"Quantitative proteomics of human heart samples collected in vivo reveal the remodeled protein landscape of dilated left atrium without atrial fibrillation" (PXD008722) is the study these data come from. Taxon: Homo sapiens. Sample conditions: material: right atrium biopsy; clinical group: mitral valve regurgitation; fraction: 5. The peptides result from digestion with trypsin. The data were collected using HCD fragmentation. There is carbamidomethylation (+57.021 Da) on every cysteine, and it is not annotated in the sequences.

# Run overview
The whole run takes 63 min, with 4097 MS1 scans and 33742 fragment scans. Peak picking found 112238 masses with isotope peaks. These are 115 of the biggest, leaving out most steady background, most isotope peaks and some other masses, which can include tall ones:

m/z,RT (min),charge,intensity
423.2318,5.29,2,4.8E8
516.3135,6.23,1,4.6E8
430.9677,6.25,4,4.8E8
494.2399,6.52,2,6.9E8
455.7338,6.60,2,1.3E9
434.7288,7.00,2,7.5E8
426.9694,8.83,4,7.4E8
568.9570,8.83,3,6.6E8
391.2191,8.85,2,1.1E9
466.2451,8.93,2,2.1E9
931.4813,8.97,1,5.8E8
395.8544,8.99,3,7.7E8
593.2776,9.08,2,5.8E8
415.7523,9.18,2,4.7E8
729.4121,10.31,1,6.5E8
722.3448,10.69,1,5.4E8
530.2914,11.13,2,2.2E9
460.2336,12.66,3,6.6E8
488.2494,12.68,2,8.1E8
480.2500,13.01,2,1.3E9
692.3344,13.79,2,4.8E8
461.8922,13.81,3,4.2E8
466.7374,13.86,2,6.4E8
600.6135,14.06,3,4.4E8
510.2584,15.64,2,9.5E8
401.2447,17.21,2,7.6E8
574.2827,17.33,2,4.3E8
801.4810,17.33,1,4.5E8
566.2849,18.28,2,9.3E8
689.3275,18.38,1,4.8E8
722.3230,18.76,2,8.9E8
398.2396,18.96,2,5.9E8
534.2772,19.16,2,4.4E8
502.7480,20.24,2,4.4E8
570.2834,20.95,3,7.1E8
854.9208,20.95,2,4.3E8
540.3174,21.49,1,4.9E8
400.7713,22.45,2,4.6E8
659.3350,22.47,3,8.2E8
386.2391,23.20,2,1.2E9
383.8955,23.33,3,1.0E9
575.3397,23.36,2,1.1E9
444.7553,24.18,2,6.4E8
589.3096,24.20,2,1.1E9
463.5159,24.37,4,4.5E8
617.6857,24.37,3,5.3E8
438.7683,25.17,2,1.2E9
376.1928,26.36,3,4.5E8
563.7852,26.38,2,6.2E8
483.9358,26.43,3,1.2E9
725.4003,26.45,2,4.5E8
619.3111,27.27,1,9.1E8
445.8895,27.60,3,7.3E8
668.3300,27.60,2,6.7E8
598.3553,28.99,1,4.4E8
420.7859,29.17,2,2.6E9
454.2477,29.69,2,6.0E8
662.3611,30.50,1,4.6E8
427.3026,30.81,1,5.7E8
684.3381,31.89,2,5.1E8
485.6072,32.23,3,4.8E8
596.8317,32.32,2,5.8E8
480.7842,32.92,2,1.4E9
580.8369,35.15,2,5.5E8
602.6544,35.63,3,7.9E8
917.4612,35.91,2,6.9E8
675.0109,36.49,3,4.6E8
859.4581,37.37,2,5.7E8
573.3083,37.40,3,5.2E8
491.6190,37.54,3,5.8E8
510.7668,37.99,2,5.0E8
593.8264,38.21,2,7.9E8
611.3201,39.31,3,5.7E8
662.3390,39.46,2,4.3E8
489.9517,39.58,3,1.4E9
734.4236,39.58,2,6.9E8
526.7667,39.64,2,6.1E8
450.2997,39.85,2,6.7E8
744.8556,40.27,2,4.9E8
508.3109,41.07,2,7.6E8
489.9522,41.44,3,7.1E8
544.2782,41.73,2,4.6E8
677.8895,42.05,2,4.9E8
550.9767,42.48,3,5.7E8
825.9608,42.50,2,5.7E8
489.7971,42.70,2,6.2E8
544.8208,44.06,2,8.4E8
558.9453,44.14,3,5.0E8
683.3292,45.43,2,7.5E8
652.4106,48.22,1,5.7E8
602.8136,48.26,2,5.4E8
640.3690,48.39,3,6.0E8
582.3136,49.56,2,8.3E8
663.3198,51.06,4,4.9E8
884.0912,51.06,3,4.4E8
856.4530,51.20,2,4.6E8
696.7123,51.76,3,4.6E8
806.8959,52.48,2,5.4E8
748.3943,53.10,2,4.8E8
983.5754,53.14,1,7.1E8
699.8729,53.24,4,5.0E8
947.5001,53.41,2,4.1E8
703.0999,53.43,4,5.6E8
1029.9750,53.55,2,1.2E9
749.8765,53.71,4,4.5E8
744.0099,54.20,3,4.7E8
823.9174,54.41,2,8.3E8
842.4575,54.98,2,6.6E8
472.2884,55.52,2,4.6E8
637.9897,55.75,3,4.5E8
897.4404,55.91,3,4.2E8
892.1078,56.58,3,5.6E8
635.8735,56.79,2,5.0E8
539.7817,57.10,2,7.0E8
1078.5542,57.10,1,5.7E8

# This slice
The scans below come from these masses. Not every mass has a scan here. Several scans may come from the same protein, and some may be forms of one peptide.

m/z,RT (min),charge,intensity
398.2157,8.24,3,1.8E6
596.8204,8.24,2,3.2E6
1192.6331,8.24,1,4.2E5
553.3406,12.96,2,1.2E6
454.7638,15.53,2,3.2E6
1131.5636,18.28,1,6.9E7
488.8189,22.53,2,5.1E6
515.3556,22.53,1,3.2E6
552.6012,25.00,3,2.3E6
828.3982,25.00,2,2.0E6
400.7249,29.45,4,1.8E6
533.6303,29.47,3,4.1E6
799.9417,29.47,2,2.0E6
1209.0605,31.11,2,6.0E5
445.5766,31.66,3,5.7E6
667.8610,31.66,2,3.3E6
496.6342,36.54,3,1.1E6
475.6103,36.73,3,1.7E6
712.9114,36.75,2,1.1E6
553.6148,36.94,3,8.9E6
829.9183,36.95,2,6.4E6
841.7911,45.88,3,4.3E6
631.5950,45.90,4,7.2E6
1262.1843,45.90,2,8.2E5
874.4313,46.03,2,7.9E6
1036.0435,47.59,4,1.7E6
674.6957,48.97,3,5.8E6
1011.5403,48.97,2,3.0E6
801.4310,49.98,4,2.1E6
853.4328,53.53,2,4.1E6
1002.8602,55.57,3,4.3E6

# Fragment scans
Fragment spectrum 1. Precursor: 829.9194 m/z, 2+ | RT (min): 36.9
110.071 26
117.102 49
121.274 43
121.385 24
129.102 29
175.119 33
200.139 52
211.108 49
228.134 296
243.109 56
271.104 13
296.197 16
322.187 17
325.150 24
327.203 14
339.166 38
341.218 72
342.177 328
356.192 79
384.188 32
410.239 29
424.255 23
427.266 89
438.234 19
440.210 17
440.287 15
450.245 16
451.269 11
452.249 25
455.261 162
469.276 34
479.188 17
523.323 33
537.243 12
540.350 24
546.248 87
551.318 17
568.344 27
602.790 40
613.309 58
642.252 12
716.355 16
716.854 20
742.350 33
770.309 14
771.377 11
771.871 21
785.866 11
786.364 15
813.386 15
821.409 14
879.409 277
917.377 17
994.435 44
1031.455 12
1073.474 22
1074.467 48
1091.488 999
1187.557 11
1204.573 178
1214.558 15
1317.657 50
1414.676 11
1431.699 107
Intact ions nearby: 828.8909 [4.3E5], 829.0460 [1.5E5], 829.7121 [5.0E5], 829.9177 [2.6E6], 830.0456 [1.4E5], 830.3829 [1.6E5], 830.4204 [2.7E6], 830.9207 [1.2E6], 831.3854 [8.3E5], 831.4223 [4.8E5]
Leading candidate: VQNLLPDHEYQFR
Posterior probability: 99%
From: Titin (TTN, Q8WZ42)
Peak identities:
ion	m/z
immonium H	110.071
y1	175.119
a2	200.139
b2-NH3	211.108
b2	228.134
internal QN	243.109
y2	322.187
b3-NH3	325.150
internal NLL	341.218
b3	342.177
internal QNL	356.192
a4	427.266
b4-NH3	438.234
y6²⁺	440.210
y3	450.245
b4	455.261
internal QNLL	469.276
internal PDHE	479.188
y8-H2O²⁺	537.243
a5	540.350
y8²⁺	546.248
b5-NH3	551.318
b5	568.344
y9²⁺	602.790
y4	613.309
internal PDHEY	642.252
y11²⁺	716.355
y11²⁺+i	716.854
y5	742.350
internal PDHEYQ	770.309
y12-H2O²⁺	771.377
y12-NH3²⁺	771.871
parent-NH3²⁺	821.409
y6	879.409
y7	994.435
y8-H2O	1073.474
y8-NH3	1074.467
y8	1091.488
y9-NH3	1187.557
y9	1204.573
y10	1317.657
y11-NH3	1414.676
y11	1431.699

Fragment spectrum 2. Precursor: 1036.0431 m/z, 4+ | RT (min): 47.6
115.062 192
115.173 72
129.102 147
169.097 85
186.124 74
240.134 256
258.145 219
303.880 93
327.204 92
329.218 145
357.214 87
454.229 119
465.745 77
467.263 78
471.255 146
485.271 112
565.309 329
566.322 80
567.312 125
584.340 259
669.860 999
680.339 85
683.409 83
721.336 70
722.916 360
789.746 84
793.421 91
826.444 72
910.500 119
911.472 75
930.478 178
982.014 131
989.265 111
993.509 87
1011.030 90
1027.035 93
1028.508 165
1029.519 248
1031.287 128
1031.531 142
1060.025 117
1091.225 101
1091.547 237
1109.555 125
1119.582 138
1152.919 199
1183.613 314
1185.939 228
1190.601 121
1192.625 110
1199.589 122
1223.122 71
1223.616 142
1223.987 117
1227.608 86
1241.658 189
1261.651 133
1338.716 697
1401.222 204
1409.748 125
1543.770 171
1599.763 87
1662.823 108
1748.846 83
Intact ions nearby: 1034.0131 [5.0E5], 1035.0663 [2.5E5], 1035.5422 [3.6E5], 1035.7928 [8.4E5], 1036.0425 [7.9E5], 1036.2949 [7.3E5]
Leading candidate: VSAVNIVGQGKPSFCTKPITCKDELAPPTLHLDFRDK via the M+2 peak
Posterior probability: 90%
From: Titin (TTN, Q8WZ42)
Peak identities:
ion	m/z
y1-H2O	129.102
b2-H2O	169.097
internal GK	186.124
b3-H2O	240.134
b3	258.145
internal VNI	327.204
a4	329.218
b4	357.214
b5-NH3	454.229
y7²⁺	465.745
b5	471.255
y4	565.309
b6-NH3	567.312
b6	584.340
y11²⁺	669.860
y5	680.339
b7	683.409
internal PSFCTK	721.336
y6	793.421
y14²⁺	826.444
y7	930.478
y26³⁺	1029.519
parent-NH3⁴⁺	1031.287
parent-NH3⁴⁺+i	1031.531
y28³⁺	1091.225
y30³⁺	1152.919
y20²⁺	1183.613
y31³⁺	1185.939
y10	1241.658
y33³⁺	1261.651
y11	1338.716
b26²⁺	1401.222
y12	1409.748
y26²⁺	1543.770

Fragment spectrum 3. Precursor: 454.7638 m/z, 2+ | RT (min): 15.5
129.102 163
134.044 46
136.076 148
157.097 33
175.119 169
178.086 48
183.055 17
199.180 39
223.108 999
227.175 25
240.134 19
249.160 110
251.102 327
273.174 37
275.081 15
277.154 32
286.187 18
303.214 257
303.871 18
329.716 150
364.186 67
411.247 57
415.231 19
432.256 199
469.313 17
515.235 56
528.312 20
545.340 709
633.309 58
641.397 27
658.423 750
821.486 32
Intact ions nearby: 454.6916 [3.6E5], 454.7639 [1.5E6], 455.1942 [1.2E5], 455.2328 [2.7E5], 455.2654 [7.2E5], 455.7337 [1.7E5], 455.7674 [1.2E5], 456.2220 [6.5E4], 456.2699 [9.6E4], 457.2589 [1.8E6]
Leading candidate: SYILEKR
Posterior probability: 99%
From: Titin (TTN, Q8WZ42)
Peak identities:
ion	m/z
immonium Y	136.076
y1	175.119
internal IL-CO	199.180
a2	223.108
internal IL	227.175
internal YI-CO	249.160
b2	251.102
y4²⁺	273.174
internal YI	277.154
y2-NH3	286.187
y2	303.214
y5²⁺	329.716
b3	364.186
y6²⁺	411.247
y3-NH3	415.231
y3	432.256
y4-NH3	528.312
y4	545.340
y5-NH3	641.397
y5	658.423
y6	821.486

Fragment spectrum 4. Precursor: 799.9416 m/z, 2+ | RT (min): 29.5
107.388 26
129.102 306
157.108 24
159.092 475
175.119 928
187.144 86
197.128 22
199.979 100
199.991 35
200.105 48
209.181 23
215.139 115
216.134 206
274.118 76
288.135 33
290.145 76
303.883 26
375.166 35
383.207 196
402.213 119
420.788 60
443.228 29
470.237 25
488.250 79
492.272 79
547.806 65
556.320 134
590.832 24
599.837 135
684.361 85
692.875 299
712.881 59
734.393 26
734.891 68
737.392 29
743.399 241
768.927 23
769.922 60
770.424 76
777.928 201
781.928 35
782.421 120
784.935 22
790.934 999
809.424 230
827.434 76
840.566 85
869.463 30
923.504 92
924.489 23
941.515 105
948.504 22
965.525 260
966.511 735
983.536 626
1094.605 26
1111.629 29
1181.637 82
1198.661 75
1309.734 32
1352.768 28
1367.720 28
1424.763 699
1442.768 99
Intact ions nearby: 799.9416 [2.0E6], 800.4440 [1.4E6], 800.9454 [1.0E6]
Leading candidate: ITWSKPNVNLRDR
Posterior probability: 99%
From: Titin (TTN, Q8WZ42)
Peak identities:
ion	m/z
y1-H2O	157.108
immonium W	159.092
y1	175.119
a2	187.144
b2-H2O	197.128
b2	215.139
internal SK	216.134
internal WS	274.118
internal TW	288.135
y2	290.145
internal TWS	375.166
b3-H2O	383.207
internal WSK	402.213
b4-H2O	470.237
b4	488.250
y8²⁺	492.272
y9-NH3²⁺	547.806
y9²⁺	556.320
y10-H2O²⁺	590.832
y10²⁺	599.837
y11-NH3²⁺	684.361
y11²⁺	692.875
b12²⁺	712.881
y12-H2O²⁺	734.393
y12-NH3²⁺	734.891
y12²⁺	743.399
parent-H2O²⁺	790.934
b7-H2O	809.424
b7	827.434
y7-NH3	869.463
y8-H2O	965.525
y8-NH3	966.511
y8	983.536
y9-NH3	1094.605
y9	1111.629
y10-NH3	1181.637
y10	1198.661
b11	1309.734
y11-NH3	1367.720
b12	1424.763

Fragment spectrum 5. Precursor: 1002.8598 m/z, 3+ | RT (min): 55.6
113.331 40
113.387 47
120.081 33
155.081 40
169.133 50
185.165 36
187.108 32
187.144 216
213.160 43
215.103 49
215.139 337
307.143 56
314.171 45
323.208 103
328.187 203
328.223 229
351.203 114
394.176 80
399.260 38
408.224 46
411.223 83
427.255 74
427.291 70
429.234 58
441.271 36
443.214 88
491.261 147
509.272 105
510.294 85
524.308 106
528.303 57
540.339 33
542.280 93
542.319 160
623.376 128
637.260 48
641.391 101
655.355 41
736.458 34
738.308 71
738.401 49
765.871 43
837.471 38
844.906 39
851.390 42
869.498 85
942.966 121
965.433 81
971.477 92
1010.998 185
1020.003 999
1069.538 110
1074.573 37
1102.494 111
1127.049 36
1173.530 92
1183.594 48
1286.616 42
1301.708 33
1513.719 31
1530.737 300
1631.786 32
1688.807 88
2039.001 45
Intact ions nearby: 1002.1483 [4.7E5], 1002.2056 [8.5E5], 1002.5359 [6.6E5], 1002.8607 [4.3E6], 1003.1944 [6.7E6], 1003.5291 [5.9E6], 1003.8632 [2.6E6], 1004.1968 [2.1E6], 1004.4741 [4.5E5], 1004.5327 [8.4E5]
Leading candidate: TIIVDVLDVPGPVGTPFLAHNLTNESCK
Posterior probability: 99%
From: Titin (TTN, Q8WZ42)
Peak identities:
ion	m/z
immonium F	120.081
internal PG	155.081
internal IV-CO	185.165
internal VD-CO	187.108
a2	187.144
internal IV	213.160
internal VD	215.103
b2	215.139
y2	307.143
internal VDV	314.171
internal IVD	328.187
b3	328.223
internal VPGP	351.203
y3	394.176
internal PGPVG	408.224
internal IVDV	427.255
b4	427.291
internal IIVD	441.271
internal DVLD	443.214
internal PGPVGT	509.272
b5-H2O	524.308
b5	542.319
b6-H2O	623.376
y5	637.260
b6	641.391
b7-H2O	736.458
y6	738.308
y13²⁺	765.871
y15²⁺	844.906
y7	851.390
b8	869.498
y17²⁺	942.966
y8	965.433
y18²⁺	971.477
y19-H2O²⁺	1010.998
y19²⁺	1020.003
y20²⁺	1069.538
y9	1102.494
y21²⁺	1127.049
y10	1173.530
y22²⁺	1183.594
y11	1286.616
y13-NH3	1513.719
y13	1530.737
y14	1631.786
y15	1688.807
y19	2039.001

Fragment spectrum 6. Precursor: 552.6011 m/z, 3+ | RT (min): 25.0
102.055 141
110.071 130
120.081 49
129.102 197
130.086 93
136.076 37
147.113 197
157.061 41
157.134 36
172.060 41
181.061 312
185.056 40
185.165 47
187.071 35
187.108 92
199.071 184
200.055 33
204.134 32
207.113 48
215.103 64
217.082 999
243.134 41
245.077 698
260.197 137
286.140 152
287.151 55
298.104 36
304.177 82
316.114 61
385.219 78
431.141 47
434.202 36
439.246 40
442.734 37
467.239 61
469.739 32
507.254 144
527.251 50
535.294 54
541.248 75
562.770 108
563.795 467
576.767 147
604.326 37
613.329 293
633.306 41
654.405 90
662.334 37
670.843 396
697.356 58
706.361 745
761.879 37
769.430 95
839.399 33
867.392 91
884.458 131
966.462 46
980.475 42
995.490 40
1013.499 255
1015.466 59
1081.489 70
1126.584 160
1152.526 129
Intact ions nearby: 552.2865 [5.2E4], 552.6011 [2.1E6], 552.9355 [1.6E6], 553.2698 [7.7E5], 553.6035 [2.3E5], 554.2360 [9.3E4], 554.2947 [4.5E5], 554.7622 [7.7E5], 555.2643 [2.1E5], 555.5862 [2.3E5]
Leading candidate: DEADVLEDDRTHIK
Posterior probability: 99%
From: Titin (TTN, Q8WZ42)
Peak identities:
ion	m/z
immonium E	102.055
immonium H	110.071
y1-H2O	129.102
y1-NH3	130.086
y1	147.113
internal AD	187.071
internal DV-CO	187.108
internal DV	215.103
a2	217.082
internal LE	243.134
b2	245.077
y2	260.197
internal ADV	286.140
b3-H2O	298.104
b3	316.114
y6²⁺	385.219
b4	431.141
y7²⁺	442.734
y8²⁺	507.254
y9²⁺	563.795
y10-H2O²⁺	604.326
y10²⁺	613.329
y5	654.405
y11-NH3²⁺	662.334
y11²⁺	670.843
y12-H2O²⁺	697.356
y12²⁺	706.361
y13-H2O²⁺	761.879
y6	769.430
y7	884.458
y8-H2O	995.490
y8	1013.499
y9	1126.584

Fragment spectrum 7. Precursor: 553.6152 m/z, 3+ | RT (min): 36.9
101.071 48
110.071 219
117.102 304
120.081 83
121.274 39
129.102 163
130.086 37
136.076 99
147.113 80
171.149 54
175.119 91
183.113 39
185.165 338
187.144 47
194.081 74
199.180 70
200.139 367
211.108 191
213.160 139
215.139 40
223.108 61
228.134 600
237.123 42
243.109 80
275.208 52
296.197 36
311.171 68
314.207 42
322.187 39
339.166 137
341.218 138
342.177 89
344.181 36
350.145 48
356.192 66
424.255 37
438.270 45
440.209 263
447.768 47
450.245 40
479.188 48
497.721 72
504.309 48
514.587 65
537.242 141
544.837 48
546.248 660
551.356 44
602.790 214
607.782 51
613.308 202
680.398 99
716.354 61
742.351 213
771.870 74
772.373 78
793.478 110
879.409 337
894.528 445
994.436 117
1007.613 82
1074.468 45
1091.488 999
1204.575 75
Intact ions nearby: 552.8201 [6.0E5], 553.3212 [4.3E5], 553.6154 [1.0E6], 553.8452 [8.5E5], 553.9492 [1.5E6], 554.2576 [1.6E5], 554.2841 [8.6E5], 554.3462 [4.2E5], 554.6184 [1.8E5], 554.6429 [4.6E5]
Same neutral mass as scan 1, in a different charge state and at about the same time. Shared peaks include that scan's y6, y6²⁺, y7, y8, y8²⁺, y9, y9²⁺ and y11²⁺.
Leading candidate: VQNLLPDHEYQFR
Posterior probability: 99%
From: Titin (TTN, Q8WZ42)
Peak identities:
ion	m/z
immonium Q	101.071
immonium H	110.071
immonium F	120.081
immonium Y	136.076
y1	175.119
a2	200.139
b2-NH3	211.108
b2	228.134
internal QN	243.109
y2	322.187
internal NLL	341.218
b3	342.177
internal PDH	350.145
internal QNL	356.192
internal NLLP	438.270
y6²⁺	440.209
y3	450.245
internal PDHE	479.188
y7²⁺	497.721
y8-H2O²⁺	537.242
y8²⁺	546.248
y9²⁺	602.790
y4	613.308
y11²⁺	716.354
y5	742.351
y12-NH3²⁺	771.870
y12-NH3²⁺+i	772.373
y6	879.409
y7	994.436
y8-NH3	1074.468
y8	1091.488
y9	1204.575

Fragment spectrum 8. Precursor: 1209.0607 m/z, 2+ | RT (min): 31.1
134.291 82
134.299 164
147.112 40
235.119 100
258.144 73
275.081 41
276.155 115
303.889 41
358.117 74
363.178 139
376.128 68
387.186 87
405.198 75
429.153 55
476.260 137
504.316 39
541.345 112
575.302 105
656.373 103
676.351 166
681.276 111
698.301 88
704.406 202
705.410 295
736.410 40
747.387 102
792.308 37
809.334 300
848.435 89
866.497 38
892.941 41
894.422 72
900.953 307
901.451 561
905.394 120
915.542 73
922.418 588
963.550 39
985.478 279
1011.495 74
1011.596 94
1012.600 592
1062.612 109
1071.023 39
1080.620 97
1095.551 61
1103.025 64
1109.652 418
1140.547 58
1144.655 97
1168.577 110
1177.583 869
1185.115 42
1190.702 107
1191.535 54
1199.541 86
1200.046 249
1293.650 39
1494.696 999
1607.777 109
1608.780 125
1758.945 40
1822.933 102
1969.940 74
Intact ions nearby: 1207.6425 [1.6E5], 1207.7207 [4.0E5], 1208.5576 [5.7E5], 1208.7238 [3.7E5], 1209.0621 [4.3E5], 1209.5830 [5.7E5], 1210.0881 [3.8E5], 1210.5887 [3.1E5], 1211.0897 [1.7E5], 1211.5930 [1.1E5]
Leading candidate: CNTAPHQIPQEEYTATGLEEK via the M+1 peak
Posterior probability: 99%
From: Titin (TTN, Q8WZ42)
Peak identities:
ion	m/z
y1	147.112
internal PH	235.119
y2-H2O	258.144
b2	275.081
y2	276.155
b3-H2O	358.117
internal PHQ	363.178
b3	376.128
y3-H2O	387.186
y3	405.198
b4-H2O	429.153
internal PHQI	476.260
y5	575.302
y6	676.351
b6	681.276
y7	747.387
b7-NH3	792.308
b7	809.334
y8	848.435
a8	894.422
b8-NH3	905.394
b8	922.418
y17²⁺	985.478
y9	1011.495
y10	1140.547
parent-H2O²⁺	1199.541
parent-NH3²⁺	1200.046
y13	1494.696
y14	1607.777
y14+i	1608.780
y17	1969.940

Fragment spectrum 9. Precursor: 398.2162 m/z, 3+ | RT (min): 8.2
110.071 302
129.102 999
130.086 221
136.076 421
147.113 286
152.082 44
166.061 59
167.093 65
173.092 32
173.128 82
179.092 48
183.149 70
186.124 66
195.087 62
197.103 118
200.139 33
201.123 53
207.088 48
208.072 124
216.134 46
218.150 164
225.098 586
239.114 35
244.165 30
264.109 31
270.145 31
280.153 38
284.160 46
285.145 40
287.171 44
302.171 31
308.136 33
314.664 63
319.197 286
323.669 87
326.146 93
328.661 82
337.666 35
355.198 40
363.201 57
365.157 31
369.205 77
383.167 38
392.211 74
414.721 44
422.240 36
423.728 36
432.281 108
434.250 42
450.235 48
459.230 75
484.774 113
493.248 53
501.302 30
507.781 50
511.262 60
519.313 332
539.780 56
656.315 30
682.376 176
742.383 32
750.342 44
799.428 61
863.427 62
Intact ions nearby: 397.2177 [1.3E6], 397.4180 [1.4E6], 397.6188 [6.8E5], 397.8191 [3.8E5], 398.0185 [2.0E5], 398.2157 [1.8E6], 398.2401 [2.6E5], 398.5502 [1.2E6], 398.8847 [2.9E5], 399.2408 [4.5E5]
Leading candidate: SHTGKYSITAK
Posterior probability: 99%
From: Titin (TTN, Q8WZ42)
Peak identities:
ion	m/z
immonium H	110.071
y1-H2O	129.102
y1-NH3	130.086
immonium Y	136.076
y1	147.113
internal TA	173.092
internal GK	186.124
a2	197.103
y2-H2O	200.139
y2-NH3	201.123
b2-H2O	207.088
y2	218.150
b2	225.098
internal HT	239.114
internal TGK	287.171
y3-NH3	302.171
b3-H2O	308.136
y3	319.197
b3	326.146
b6-H2O²⁺	328.661
b6²⁺	337.666
b4-H2O	365.157
y10³⁺	369.205
b4	383.167
parent-H2O³⁺	392.211
y4	432.281
y8²⁺	434.250
internal TGKY	450.235
y9²⁺	484.774
b5-H2O	493.248
y5-H2O	501.302
b5	511.262
y5	519.313
b6-H2O	656.315
y6	682.376

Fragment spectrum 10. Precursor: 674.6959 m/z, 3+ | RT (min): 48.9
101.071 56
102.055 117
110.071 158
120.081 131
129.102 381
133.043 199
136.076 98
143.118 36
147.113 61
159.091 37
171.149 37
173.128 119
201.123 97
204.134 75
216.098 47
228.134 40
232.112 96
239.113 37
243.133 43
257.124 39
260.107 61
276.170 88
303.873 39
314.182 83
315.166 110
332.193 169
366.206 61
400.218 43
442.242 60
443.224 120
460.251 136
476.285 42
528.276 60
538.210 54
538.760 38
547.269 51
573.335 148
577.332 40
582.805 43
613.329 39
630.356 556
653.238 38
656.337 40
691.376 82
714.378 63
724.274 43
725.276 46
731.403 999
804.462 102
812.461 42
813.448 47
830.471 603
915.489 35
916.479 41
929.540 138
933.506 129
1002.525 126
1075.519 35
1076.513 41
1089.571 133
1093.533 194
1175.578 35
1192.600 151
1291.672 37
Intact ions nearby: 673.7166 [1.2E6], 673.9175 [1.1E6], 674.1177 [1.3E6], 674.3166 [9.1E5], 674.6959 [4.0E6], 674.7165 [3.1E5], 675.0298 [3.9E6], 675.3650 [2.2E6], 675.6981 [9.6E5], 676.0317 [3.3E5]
Leading candidate: FKTVTNLECVVTGLQQGK
Posterior probability: 95%
From: Titin (TTN, Q8WZ42)
Peak identities:
ion	m/z
immonium Q	101.071
immonium E	102.055
immonium F	120.081
y1-H2O	129.102
immonium C(cam)	133.043
y1	147.113
internal TV-CO	173.128
internal TV	201.123
y2	204.134
internal TN	216.098
internal NL	228.134
internal CV-CO	232.112
internal LE	243.133
internal QQ	257.124
internal CV	260.107
b2	276.170
y3-H2O	314.182
y3-NH3	315.166
y3	332.193
y7²⁺	366.206
internal TGLQ	400.218
y4-H2O	442.242
y4-NH3	443.224
y4	460.251
b4	476.285
b9-NH3²⁺	538.760
b9²⁺	547.269
y5	573.335
b5	577.332
y6-NH3	613.329
y6	630.356
b6	691.376
y7-NH3	714.378
y7	731.403
b7	804.462
y8-H2O	812.461
y8-NH3	813.448
y8	830.471
b8-H2O	915.489
b8-NH3	916.479
y9	929.540
b8	933.506
b9-H2O	1075.519
b9-NH3	1076.513
y10	1089.571
b9	1093.533
b10-NH3	1175.578
b10	1192.600
b11	1291.672

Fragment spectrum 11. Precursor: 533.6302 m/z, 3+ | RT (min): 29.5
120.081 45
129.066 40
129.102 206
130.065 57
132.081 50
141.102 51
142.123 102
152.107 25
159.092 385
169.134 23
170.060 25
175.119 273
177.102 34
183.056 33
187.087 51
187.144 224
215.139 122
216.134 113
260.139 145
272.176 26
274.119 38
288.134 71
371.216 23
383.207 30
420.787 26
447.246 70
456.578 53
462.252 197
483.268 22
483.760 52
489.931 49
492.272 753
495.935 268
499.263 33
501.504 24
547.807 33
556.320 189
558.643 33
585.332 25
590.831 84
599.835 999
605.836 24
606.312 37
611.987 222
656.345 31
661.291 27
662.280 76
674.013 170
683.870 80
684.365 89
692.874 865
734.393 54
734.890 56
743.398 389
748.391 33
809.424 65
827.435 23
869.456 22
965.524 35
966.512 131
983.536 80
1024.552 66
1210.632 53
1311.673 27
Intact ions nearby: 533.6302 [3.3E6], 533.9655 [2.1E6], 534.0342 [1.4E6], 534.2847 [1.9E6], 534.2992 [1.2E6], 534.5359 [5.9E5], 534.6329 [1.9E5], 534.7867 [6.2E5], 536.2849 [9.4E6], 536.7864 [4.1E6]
The same neutral mass as scan 4, at another charge and at about the same time. Shared peaks include that scan's b7, y1, y8, y8²⁺, y9²⁺, y10²⁺, y11²⁺ and y12²⁺.
Leading candidate: ITWSKPNVNLRDR
Posterior probability: 99%
From: Titin (TTN, Q8WZ42)
Peak identities:
ion	m/z
immonium W	159.092
y1	175.119
a2	187.144
b2	215.139
internal SK	216.134
internal TW-CO	260.139
internal WS	274.119
internal TW	288.134
b3-H2O	383.207
y11³⁺	462.252
y8-H2O²⁺	483.268
y8-NH3²⁺	483.760
y8²⁺	492.272
y12³⁺	495.935
internal WSKP	499.263
y9-NH3²⁺	547.807
y9²⁺	556.320
y10-H2O²⁺	590.831
y10²⁺	599.835
y5-NH3	656.345
y11-H2O²⁺	683.870
y11-NH3²⁺	684.365
y11²⁺	692.874
y12-H2O²⁺	734.393
y12-NH3²⁺	734.890
y12²⁺	743.398
b7-H2O	809.424
b7	827.435
y7-NH3	869.456
y8-H2O	965.524
y8-NH3	966.512
y8	983.536

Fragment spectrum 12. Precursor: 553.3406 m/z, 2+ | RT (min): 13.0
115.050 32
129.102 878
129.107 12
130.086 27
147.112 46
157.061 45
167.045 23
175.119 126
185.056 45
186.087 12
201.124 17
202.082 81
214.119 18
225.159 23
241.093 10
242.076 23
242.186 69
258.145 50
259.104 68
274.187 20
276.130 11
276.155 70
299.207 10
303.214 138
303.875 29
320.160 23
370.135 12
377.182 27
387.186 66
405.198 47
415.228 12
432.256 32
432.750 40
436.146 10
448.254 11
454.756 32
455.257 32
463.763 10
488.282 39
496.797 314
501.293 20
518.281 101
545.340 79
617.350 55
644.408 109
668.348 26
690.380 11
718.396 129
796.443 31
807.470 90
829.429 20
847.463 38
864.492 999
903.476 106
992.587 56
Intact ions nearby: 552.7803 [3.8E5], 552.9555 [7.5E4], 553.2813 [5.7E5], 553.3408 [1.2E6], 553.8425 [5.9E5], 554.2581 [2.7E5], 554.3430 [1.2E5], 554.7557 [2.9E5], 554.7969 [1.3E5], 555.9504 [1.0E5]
Leading candidate: IKGYVIEKR
Posterior probability: 99%
From: Titin (TTN, Q8WZ42)
Peak identities:
ion	m/z
y1	175.119
b2-NH3	225.159
b2	242.186
internal EK	258.145
b3	299.207
y2	303.214
internal GYV	320.160
y3-NH3	415.228
y3	432.256
y7²⁺	432.750
internal KGYV	448.254
y8-NH3²⁺	488.282
y8²⁺	496.797
y4	545.340
y5	644.408
y6	807.470
y7-NH3	847.463
y7	864.492
y8	992.587

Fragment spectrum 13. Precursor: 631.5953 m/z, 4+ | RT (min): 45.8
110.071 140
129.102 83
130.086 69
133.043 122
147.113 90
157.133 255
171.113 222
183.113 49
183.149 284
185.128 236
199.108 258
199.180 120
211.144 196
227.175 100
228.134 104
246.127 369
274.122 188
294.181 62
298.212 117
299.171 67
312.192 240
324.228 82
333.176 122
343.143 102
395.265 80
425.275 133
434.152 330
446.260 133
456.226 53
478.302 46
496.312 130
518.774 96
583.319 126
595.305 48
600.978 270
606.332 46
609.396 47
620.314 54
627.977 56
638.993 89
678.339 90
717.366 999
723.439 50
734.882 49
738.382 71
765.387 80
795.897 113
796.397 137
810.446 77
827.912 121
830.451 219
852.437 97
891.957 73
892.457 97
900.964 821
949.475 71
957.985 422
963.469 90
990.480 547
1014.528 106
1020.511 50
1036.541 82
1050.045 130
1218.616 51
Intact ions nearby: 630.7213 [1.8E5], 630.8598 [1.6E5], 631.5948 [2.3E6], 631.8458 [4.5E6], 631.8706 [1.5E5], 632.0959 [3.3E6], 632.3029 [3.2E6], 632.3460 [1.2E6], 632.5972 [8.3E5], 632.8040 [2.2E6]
Leading candidate: TPILAINPIDRPGEPENLHIADK
Posterior probability: 99%
From: Titin (TTN, Q8WZ42)
Peak identities:
ion	m/z
immonium H	110.071
y1-H2O	129.102
y1-NH3	130.086
y1	147.113
internal LA-CO	157.133
a2	171.113
internal PI-CO	183.149
internal LA	185.128
b2	199.108
internal IL-CO	199.180
internal PI	211.144
internal IL	227.175
internal IN	228.134
b3-H2O	294.181
internal ILA	298.212
internal AIN	299.171
b3	312.192
internal PIL	324.228
y3	333.176
internal PILA	395.265
b4	425.275
y4	446.260
b5-H2O	478.302
b5	496.312
y9²⁺	518.774
y5	583.319
y16³⁺	600.978
y22⁴⁺	606.332
b6	609.396
y17³⁺	638.993
b7	723.439
y13²⁺	738.382
y14²⁺	795.897
y14²⁺+i	796.397
y7	810.446
y15²⁺	852.437
y16-H2O²⁺	891.957
y16-NH3²⁺	892.457
y16²⁺	900.964
y17-NH3²⁺	949.475
y17²⁺	957.985
y18²⁺	1014.528
y9	1036.541
y19²⁺	1050.045
Apparently also in the isolation window: CLCLPGFSGPR, charge 2, m/z 632.30; its peaks: b2 274.122, b3 434.152, y6 620.314, y7 717.366, y8 830.451, y9 990.480

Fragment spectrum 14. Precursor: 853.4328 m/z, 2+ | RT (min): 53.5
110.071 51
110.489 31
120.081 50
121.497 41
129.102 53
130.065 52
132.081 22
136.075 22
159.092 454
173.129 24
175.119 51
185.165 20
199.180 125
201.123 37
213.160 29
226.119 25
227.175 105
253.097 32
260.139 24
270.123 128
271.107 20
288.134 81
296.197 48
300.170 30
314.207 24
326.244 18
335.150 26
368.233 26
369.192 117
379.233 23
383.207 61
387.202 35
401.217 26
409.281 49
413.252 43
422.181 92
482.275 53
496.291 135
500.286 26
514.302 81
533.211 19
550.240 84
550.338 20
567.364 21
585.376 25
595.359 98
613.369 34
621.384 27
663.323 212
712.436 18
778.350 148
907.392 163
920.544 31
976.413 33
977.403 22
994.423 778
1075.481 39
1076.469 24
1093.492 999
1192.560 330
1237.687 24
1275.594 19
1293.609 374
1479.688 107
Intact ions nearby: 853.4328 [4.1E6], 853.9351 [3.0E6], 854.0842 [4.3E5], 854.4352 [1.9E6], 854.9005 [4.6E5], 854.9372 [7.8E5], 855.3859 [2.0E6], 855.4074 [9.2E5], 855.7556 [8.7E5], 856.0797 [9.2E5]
Leading candidate: LLWTVVSEDIQSCR
Posterior probability: 99%
From: Titin (TTN, Q8WZ42)
Peak identities:
ion	m/z
immonium W	159.092
internal TV-CO	173.129
y1	175.119
a2	199.180
internal TV	201.123
b2	227.175
internal WT-CO	260.139
internal WT-H2O	270.123
internal WT	288.134
internal LW	300.170
y2	335.150
internal WTV-H2O	369.192
internal LWT-H2O	383.207
internal WTV	387.202
internal LWT	401.217
b3	413.252
y3	422.181
b4-H2O	496.291
internal LWTV	500.286
b4	514.302
y4-NH3	533.211
y4	550.240
a5	585.376
b5-H2O	595.359
b5	613.369
y5	663.323
b6	712.436
y6	778.350
y7	907.392
y8-H2O	976.413
y8-NH3	977.403
y8	994.423
y9-H2O	1075.481
y9-NH3	1076.469
y9	1093.492
y10	1192.560
y11-H2O	1275.594
y11	1293.609
y12	1479.688

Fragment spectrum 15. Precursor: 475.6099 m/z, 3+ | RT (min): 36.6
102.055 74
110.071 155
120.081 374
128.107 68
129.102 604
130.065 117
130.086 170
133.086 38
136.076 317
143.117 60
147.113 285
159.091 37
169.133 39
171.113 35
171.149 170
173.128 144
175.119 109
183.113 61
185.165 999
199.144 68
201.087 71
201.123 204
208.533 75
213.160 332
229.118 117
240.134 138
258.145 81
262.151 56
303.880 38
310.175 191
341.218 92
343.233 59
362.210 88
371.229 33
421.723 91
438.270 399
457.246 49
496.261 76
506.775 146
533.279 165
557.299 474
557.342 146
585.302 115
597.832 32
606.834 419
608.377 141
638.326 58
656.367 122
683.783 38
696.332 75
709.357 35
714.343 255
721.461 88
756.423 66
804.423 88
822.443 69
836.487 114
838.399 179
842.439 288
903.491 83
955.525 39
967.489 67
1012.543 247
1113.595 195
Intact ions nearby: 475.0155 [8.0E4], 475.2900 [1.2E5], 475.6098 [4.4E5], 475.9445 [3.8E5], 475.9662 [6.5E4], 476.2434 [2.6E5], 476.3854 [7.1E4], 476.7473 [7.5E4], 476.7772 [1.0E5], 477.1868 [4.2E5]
Leading candidate: LVVTGLKEGAFYK
Posterior probability: 99%
From: Titin (TTN, Q8WZ42)
Peak identities:
ion	m/z
immonium E	102.055
immonium F	120.081
y1-H2O	129.102
y1-NH3	130.086
immonium Y	136.076
internal GL-CO	143.117
y1	147.113
internal GL	171.113
internal VV-CO	171.149
internal VT-CO	173.128
internal VT-H2O	183.113
a2	185.165
internal VV	199.144
internal VT	201.123
b2	213.160
internal KE-H2O	240.134
internal KE	258.145
y2	310.175
internal LKE	371.229
y7²⁺	421.723
y3	457.246
y9²⁺	506.775
y10²⁺	557.299
y5	585.302
y11-H2O²⁺	597.832
y11²⁺	606.834
y12²⁺	656.367
y6-H2O	696.332
y6	714.343
y7	842.439
y8	955.525
y9	1012.543
y10	1113.595

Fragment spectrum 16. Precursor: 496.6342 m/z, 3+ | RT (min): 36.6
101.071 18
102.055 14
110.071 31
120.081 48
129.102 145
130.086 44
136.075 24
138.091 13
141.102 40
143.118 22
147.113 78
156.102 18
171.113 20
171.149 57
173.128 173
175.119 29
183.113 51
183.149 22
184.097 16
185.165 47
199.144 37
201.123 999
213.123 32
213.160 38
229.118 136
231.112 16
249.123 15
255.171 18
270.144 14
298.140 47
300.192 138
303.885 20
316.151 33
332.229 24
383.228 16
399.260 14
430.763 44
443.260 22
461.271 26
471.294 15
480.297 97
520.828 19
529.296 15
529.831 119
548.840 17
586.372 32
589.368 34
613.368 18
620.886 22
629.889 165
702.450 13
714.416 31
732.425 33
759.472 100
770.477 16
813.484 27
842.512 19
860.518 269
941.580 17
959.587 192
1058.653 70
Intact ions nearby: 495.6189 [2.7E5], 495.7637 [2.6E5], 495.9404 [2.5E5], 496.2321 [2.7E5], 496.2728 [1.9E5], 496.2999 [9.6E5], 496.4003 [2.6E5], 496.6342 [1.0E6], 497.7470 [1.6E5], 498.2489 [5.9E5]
Leading candidate: DLSLVVTGLKEGKK via the M+1 peak
Posterior probability: 99%
From: Titin (TTN, Q8WZ42)
Peak identities:
ion	m/z
immonium E	102.055
y1-H2O	129.102
y1-NH3	130.086
internal GL-CO	143.118
y1	147.113
internal GL	171.113
internal VV-CO	171.149
internal LV-CO	185.165
internal VV	199.144
a2	201.123
internal LV	213.160
b2	229.118
b3-H2O	298.140
internal SLV	300.192
b3	316.151
y3	332.229
internal SLVV	399.260
y8²⁺	430.763
y4-H2O	443.260
y4	461.271
y9-H2O²⁺	471.294
y9²⁺	480.297
y10-H2O²⁺	520.828
y10²⁺	529.831
y11²⁺	586.372
y5	589.368
y12-H2O²⁺	620.886
y12²⁺	629.889
y6	702.450
y7	759.472
y8-H2O	842.512
y8	860.518
y9-H2O	941.580
y9	959.587
y10	1058.653

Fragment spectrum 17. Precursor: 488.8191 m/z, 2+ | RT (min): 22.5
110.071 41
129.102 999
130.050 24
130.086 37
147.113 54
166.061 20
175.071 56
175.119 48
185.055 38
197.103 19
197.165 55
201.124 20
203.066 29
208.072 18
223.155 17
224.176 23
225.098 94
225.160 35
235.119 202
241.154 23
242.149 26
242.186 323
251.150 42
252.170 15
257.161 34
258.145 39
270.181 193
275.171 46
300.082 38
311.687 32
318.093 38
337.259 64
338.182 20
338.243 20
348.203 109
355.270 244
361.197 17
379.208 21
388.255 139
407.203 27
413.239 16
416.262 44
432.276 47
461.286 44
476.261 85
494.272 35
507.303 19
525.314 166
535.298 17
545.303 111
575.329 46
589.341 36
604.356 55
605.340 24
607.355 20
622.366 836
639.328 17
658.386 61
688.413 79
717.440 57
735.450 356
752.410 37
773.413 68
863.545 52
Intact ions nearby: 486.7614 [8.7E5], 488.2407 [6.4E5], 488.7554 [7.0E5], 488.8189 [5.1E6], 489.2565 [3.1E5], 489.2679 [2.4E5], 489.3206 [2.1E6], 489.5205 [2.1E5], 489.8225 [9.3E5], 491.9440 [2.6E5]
Leading candidate: LKIPHLQK
Posterior probability: 99%
From: Titin (TTN, Q8WZ42)
Peak identities:
ion	m/z
immonium H	110.071
y1-H2O	129.102
y1-NH3	130.086
y1	147.113
internal HL-CO	223.155
b2-H2O	224.176
b2-NH3	225.160
internal PH	235.119
internal LQ	242.149
b2	242.186
internal HL	251.150
y2-H2O	257.161
y2-NH3	258.145
y2	275.171
y5²⁺	311.687
b3-H2O	337.259
b3-NH3	338.243
internal IPH	348.203
b3	355.270
internal HLQ	379.208
y3	388.255
y7²⁺	432.276
internal IPHL	461.286
internal PHLQ	476.261
y4-H2O	507.303
y4	525.314
y5-NH3	605.340
y5	622.366
y6	735.450
y7	863.545

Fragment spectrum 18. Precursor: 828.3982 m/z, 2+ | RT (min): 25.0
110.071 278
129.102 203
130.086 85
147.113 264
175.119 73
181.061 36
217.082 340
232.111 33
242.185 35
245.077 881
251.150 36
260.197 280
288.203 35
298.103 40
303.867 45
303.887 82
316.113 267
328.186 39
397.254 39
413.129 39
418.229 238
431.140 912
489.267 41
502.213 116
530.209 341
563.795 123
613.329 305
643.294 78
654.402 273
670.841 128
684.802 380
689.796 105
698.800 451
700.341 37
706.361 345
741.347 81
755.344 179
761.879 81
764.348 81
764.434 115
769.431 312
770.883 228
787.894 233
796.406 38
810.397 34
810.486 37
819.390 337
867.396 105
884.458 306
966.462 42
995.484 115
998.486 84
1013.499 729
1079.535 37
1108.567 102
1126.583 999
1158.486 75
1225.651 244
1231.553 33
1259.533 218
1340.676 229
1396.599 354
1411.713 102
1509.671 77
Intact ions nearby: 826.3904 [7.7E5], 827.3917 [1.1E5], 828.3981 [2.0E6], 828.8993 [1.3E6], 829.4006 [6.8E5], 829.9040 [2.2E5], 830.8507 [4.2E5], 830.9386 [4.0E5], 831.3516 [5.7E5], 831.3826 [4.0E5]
Same neutral mass as scan 6, in a different charge state and at about the same time. Shared peaks include scan 6's y6, y7, y8, y9, y9²⁺, y10²⁺, y11²⁺ and y12²⁺.
Leading candidate: DEADVLEDDRTHIK
Posterior probability: 99%
From: Titin (TTN, Q8WZ42)
Peak identities:
ion	m/z
immonium H	110.071
y1-H2O	129.102
y1-NH3	130.086
y1	147.113
a2	217.082
y2-H2O	242.185
b2	245.077
internal HI	251.150
y2	260.197
b3-H2O	298.103
b3	316.113
internal DVL	328.186
y3	397.254
b4-H2O	413.129
b4	431.140
a5	502.213
b5	530.209
y9²⁺	563.795
y10²⁺	613.329
b6	643.294
y5	654.402
y11²⁺	670.841
b12-H2O²⁺	689.796
b12²⁺	698.800
y12²⁺	706.361
b13²⁺	755.344
y13-H2O²⁺	761.879
y6	769.431
y13²⁺	770.883
parent-H2O²⁺	819.390
y7	884.458
y8-H2O	995.484
y8	1013.499
y9-H2O	1108.567
y9	1126.583
b10	1158.486
y10	1225.651
b11	1259.533
y11	1340.676
b12	1396.599
y12	1411.713
b13	1509.671

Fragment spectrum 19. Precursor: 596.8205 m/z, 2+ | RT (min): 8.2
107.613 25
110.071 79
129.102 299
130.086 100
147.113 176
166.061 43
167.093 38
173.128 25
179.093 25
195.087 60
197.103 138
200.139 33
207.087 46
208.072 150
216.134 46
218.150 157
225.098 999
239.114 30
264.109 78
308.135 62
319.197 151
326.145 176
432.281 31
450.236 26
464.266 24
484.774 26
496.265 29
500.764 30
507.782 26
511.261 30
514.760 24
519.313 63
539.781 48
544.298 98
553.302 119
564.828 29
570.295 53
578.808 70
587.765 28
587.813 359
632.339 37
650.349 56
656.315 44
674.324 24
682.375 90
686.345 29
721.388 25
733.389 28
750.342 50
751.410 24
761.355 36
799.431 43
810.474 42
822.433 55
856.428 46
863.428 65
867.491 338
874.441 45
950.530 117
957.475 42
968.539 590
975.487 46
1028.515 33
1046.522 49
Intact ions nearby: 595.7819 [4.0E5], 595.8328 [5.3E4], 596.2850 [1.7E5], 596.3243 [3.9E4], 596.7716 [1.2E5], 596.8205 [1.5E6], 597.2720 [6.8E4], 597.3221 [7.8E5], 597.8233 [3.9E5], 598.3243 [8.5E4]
The same neutral mass as scan 9, in a different charge state and at about the same time. Recurring here: that scan's b5, y1, y2, y3, y4, y5, y6 and y9²⁺.
Leading candidate: SHTGKYSITAK
Posterior probability: 99%
From: Titin (TTN, Q8WZ42)
Peak identities:
ion	m/z
immonium H	110.071
y1-H2O	129.102
y1-NH3	130.086
y1	147.113
a2	197.103
y2-H2O	200.139
b2-H2O	207.087
y2	218.150
b2	225.098
internal HT	239.114
b3-H2O	308.135
y3	319.197
b3	326.145
y4	432.281
internal TGKY	450.236
y9²⁺	484.774
b5	511.261
b10-H2O²⁺	514.760
y5	519.313
y10-H2O²⁺	544.298
y10²⁺	553.302
parent-H2O²⁺	587.813
b6-H2O	656.315
b6	674.324
y6	682.375
b7	761.355
y7	810.474
b8-H2O	856.428
y8	867.491
b8	874.441
y9-H2O	950.530
b9-H2O	957.475
y9	968.539
b9	975.487
b10-H2O	1028.515
b10	1046.522

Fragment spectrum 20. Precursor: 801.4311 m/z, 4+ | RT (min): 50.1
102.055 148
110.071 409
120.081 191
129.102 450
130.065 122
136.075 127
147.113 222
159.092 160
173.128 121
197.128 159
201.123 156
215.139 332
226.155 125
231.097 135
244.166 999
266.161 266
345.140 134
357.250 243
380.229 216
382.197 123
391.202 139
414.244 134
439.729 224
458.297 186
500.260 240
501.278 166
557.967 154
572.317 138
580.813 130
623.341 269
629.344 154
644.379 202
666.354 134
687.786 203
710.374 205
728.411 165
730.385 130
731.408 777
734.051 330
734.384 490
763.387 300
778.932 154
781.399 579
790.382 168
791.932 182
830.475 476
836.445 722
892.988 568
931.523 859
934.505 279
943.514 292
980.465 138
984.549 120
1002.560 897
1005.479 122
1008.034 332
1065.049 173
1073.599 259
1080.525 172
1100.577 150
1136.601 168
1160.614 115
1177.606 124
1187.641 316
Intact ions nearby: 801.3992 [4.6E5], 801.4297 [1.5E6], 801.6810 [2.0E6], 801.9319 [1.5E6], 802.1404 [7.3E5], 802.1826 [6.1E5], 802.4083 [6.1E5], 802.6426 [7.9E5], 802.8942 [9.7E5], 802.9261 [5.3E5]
Leading candidate: HKFSPPSPPGKPVVTDITENAATVSWTLPK via the M+1 peak
Posterior probability: 99%
From: Titin (TTN, Q8WZ42)
Peak identities:
ion	m/z
immonium E	102.055
immonium H	110.071
immonium F	120.081
y1-H2O	129.102
y1	147.113
immonium W	159.092
internal VT-CO	173.128
internal PV	197.128
internal VT	201.123
internal IT	215.139
y2-H2O	226.155
internal TE	231.097
y2	244.166
b2	266.161
internal TEN	345.140
y3	357.250
internal PPGK	380.229
b7-H2O²⁺	382.197
b7²⁺	391.202
b8²⁺	439.729
y4	458.297
b4	500.260
b16³⁺	557.967
b11²⁺	580.813
b12²⁺	629.344
y5	644.379
b20³⁺	710.374
b14²⁺	728.411
y6	731.408
b21³⁺	734.051
b21³⁺+i	734.384
b7-H2O	763.387
b15²⁺	778.932
b7	781.399
y7	830.475
b16²⁺	836.445
b17²⁺	892.988
y8	931.523
b18-H2O²⁺	934.505
b18²⁺	943.514
y9-H2O	984.549
y9	1002.560
b19²⁺	1008.034
b20²⁺	1065.049
y10	1073.599
b21²⁺	1100.577
b11	1160.614
b23-H2O²⁺	1177.606
y11	1187.641

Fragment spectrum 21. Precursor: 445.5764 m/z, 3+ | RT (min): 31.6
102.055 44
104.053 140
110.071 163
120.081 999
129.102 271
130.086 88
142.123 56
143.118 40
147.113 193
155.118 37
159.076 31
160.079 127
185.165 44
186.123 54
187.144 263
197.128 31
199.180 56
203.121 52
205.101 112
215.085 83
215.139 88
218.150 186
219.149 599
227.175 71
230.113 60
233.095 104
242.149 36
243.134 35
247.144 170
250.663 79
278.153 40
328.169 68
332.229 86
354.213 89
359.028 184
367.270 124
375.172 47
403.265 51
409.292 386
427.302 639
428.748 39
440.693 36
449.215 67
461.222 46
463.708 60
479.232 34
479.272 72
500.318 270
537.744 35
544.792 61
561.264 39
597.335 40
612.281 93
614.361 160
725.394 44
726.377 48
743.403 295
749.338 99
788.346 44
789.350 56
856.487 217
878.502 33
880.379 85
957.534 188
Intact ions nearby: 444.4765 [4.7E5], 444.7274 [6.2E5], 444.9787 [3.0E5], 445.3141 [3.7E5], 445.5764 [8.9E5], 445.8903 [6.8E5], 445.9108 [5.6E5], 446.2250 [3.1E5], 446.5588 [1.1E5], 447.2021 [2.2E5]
Leading candidate: FVMTIENPAGKK
Posterior probability: 99%
From: Titin (TTN, Q8WZ42)
Peak identities:
ion	m/z
immonium E	102.055
immonium M	104.053
immonium F	120.081
y1-H2O	129.102
y1-NH3	130.086
y1	147.113
internal GK	186.123
internal TI-CO	187.144
internal TI-H2O	197.128
internal MT-CO	205.101
internal MT-H2O	215.085
internal TI	215.139
a2	219.149
internal MT	233.095
y5-NH3²⁺	242.149
internal IE	243.134
b2	247.144
y5²⁺	250.663
y3	332.229
internal PAGK	354.213
y4	403.265
y8²⁺	428.748
b4-H2O	461.222
b4	479.232
y9²⁺	479.272
y5	500.318
y10²⁺	544.792
y6-NH3	597.335
y6	614.361
y7-H2O	725.394
y7-NH3	726.377
y7	743.403
y8	856.487
y9	957.534

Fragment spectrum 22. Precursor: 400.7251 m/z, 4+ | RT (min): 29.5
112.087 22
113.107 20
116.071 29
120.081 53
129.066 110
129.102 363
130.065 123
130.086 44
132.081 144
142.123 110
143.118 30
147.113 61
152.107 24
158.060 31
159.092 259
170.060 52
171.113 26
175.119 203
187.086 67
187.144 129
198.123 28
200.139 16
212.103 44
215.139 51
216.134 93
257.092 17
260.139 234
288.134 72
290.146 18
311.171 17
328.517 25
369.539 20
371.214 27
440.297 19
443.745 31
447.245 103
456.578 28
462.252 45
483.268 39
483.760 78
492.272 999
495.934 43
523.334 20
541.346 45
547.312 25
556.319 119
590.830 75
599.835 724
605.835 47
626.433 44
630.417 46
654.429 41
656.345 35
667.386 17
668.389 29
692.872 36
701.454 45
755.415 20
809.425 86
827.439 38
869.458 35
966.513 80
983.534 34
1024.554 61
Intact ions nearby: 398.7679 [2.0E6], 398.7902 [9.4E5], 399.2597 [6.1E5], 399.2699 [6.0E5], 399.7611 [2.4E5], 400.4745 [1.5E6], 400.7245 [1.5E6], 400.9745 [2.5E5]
Leading candidate: ITWSKPNVNLRDR via the M+1 peak
Posterior probability: 99%
From: Titin (TTN, Q8WZ42)
Peak identities:
ion	m/z
immonium R-NH3	112.087
immonium W	159.092
y1	175.119
a2	187.144
internal SK-H2O	198.123
internal PN	212.103
b2	215.139
internal SK	216.134
internal TW-CO	260.139
internal TW	288.134
y2	290.146
internal PNV	311.171
y8³⁺	328.517
y9³⁺	371.214
y7²⁺	443.745
y11³⁺	462.252
y8-H2O²⁺	483.268
y8-NH3²⁺	483.760
y8²⁺	492.272
y12³⁺	495.934
y9-H2O²⁺	547.312
y9²⁺	556.319
y10-H2O²⁺	590.830
y10²⁺	599.835
y5-NH3	656.345
y11²⁺	692.872
y6-NH3	755.415
b7-H2O	809.425
b7	827.439
y7-NH3	869.458
y8-NH3	966.513
y8	983.534

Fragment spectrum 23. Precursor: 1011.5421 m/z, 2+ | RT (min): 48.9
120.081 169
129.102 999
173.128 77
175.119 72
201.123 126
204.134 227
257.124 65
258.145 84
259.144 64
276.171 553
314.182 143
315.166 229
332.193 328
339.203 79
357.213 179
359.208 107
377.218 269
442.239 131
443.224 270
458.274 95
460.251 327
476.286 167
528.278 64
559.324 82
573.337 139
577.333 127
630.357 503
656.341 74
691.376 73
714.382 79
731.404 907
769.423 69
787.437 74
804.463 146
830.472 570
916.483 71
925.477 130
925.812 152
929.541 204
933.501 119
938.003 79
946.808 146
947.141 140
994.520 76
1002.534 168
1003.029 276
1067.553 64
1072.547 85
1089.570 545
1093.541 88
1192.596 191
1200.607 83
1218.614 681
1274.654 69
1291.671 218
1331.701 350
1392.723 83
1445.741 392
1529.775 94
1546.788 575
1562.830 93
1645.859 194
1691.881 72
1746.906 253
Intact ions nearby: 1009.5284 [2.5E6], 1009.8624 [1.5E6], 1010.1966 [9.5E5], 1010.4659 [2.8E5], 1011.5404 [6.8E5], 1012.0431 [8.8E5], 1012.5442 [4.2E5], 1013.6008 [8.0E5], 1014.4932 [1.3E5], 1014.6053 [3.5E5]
The same neutral mass as scan 10, in a different charge state and at about the same time. Shared peaks include scan 10's y3, y4, y5, y6, y7, y8, y9 and y10.
Leading candidate: FKTVTNLECVVTGLQQGK
Posterior probability: 99%
From: Titin (TTN, Q8WZ42)
Peak identities:
ion	m/z
immonium F	120.081
y1-H2O	129.102
internal TV-CO	173.128
internal TV	201.123
y2	204.134
internal QQ	257.124
internal VTG	258.145
b2-NH3	259.144
b2	276.171
y3-H2O	314.182
y3-NH3	315.166
y3	332.193
internal VVTG	357.213
b3-H2O	359.208
b3	377.218
y4-H2O	442.239
y4-NH3	443.224
b4-H2O	458.274
y4	460.251
b4	476.286
b5-H2O	559.324
y5	573.337
b5	577.333
y6	630.357
b6	691.376
y7-NH3	714.382
y7	731.404
b7-NH3	787.437
b7	804.463
y8	830.472
b8-NH3	916.483
y9	929.541
b8	933.501
y17²⁺	938.003
parent-H2O²⁺	1002.534
parent-NH3²⁺	1003.029
y10-NH3	1072.547
y10	1089.570
b9	1093.541
b10	1192.596
y11-H2O	1200.607
y11	1218.614
b11-NH3	1274.654
b11	1291.671
y12	1331.701
b12	1392.723
y13	1445.741
y14-NH3	1529.775
y14	1546.788
b14	1562.830
y15	1645.859
y16	1746.906

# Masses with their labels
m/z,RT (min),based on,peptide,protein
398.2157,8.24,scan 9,SHTGKYSITAK,TTN
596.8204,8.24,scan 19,SHTGKYSITAK,TTN
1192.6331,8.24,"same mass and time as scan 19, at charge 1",SHTGKYSITAK,TTN
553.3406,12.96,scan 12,IKGYVIEKR,TTN
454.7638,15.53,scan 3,SYILEKR,TTN
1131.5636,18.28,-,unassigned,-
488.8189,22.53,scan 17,LKIPHLQK,TTN
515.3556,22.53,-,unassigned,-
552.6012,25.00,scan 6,DEADVLEDDRTHIK,TTN
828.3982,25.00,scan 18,DEADVLEDDRTHIK,TTN
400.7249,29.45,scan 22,ITWSKPNVNLRDR via the M+1 peak,TTN
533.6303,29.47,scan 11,ITWSKPNVNLRDR,TTN
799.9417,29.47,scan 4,ITWSKPNVNLRDR,TTN
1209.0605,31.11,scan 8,CNTAPHQIPQEEYTATGLEEK via the M+1 peak,TTN
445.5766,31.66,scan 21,FVMTIENPAGKK,TTN
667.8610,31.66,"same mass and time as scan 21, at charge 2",FVMTIENPAGKK,TTN
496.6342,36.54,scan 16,DLSLVVTGLKEGKK via the M+1 peak,TTN
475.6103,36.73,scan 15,LVVTGLKEGAFYK,TTN
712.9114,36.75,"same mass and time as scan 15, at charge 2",LVVTGLKEGAFYK,TTN
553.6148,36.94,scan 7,VQNLLPDHEYQFR,TTN
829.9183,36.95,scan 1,VQNLLPDHEYQFR,TTN
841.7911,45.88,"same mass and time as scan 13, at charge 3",TPILAINPIDRPGEPENLHIADK,TTN
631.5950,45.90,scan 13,TPILAINPIDRPGEPENLHIADK,TTN
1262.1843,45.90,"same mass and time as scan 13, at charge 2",TPILAINPIDRPGEPENLHIADK,TTN
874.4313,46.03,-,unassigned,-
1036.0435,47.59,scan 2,VSAVNIVGQGKPSFCTKPITCKDELAPPTLHLDFRDK via the M+2 peak,TTN
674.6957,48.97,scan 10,FKTVTNLECVVTGLQQGK,TTN
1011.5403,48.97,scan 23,FKTVTNLECVVTGLQQGK,TTN
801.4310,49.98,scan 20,HKFSPPSPPGKPVVTDITENAATVSWTLPK via the M+1 peak,TTN
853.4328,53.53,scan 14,LLWTVVSEDIQSCR,TTN
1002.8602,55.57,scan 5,TIIVDVLDVPGPVGTPFLAHNLTNESCK,TTN

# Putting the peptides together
- Scans 1, 2, 3, 4, 5, 6, 7, 8, 9, 10, 11, 12, 13, 14, 15, 16, 17, 18, 19, 20, 21, 22 and 23: 17 peptides of Titin (TTN, Q8WZ42). These scans cover residues 16811-16821, 16870-16878, 17407-17419, 17534-17561, 17718-17754, 17782-17795, 18386-18403, 18590-18597, 18626-18655, 19017-19039, 19384-19396, 19782-19795, 20166-20186, 20652-20664, 21433-21439, 21444-21457 and 21772-21783 of its 34350 residues.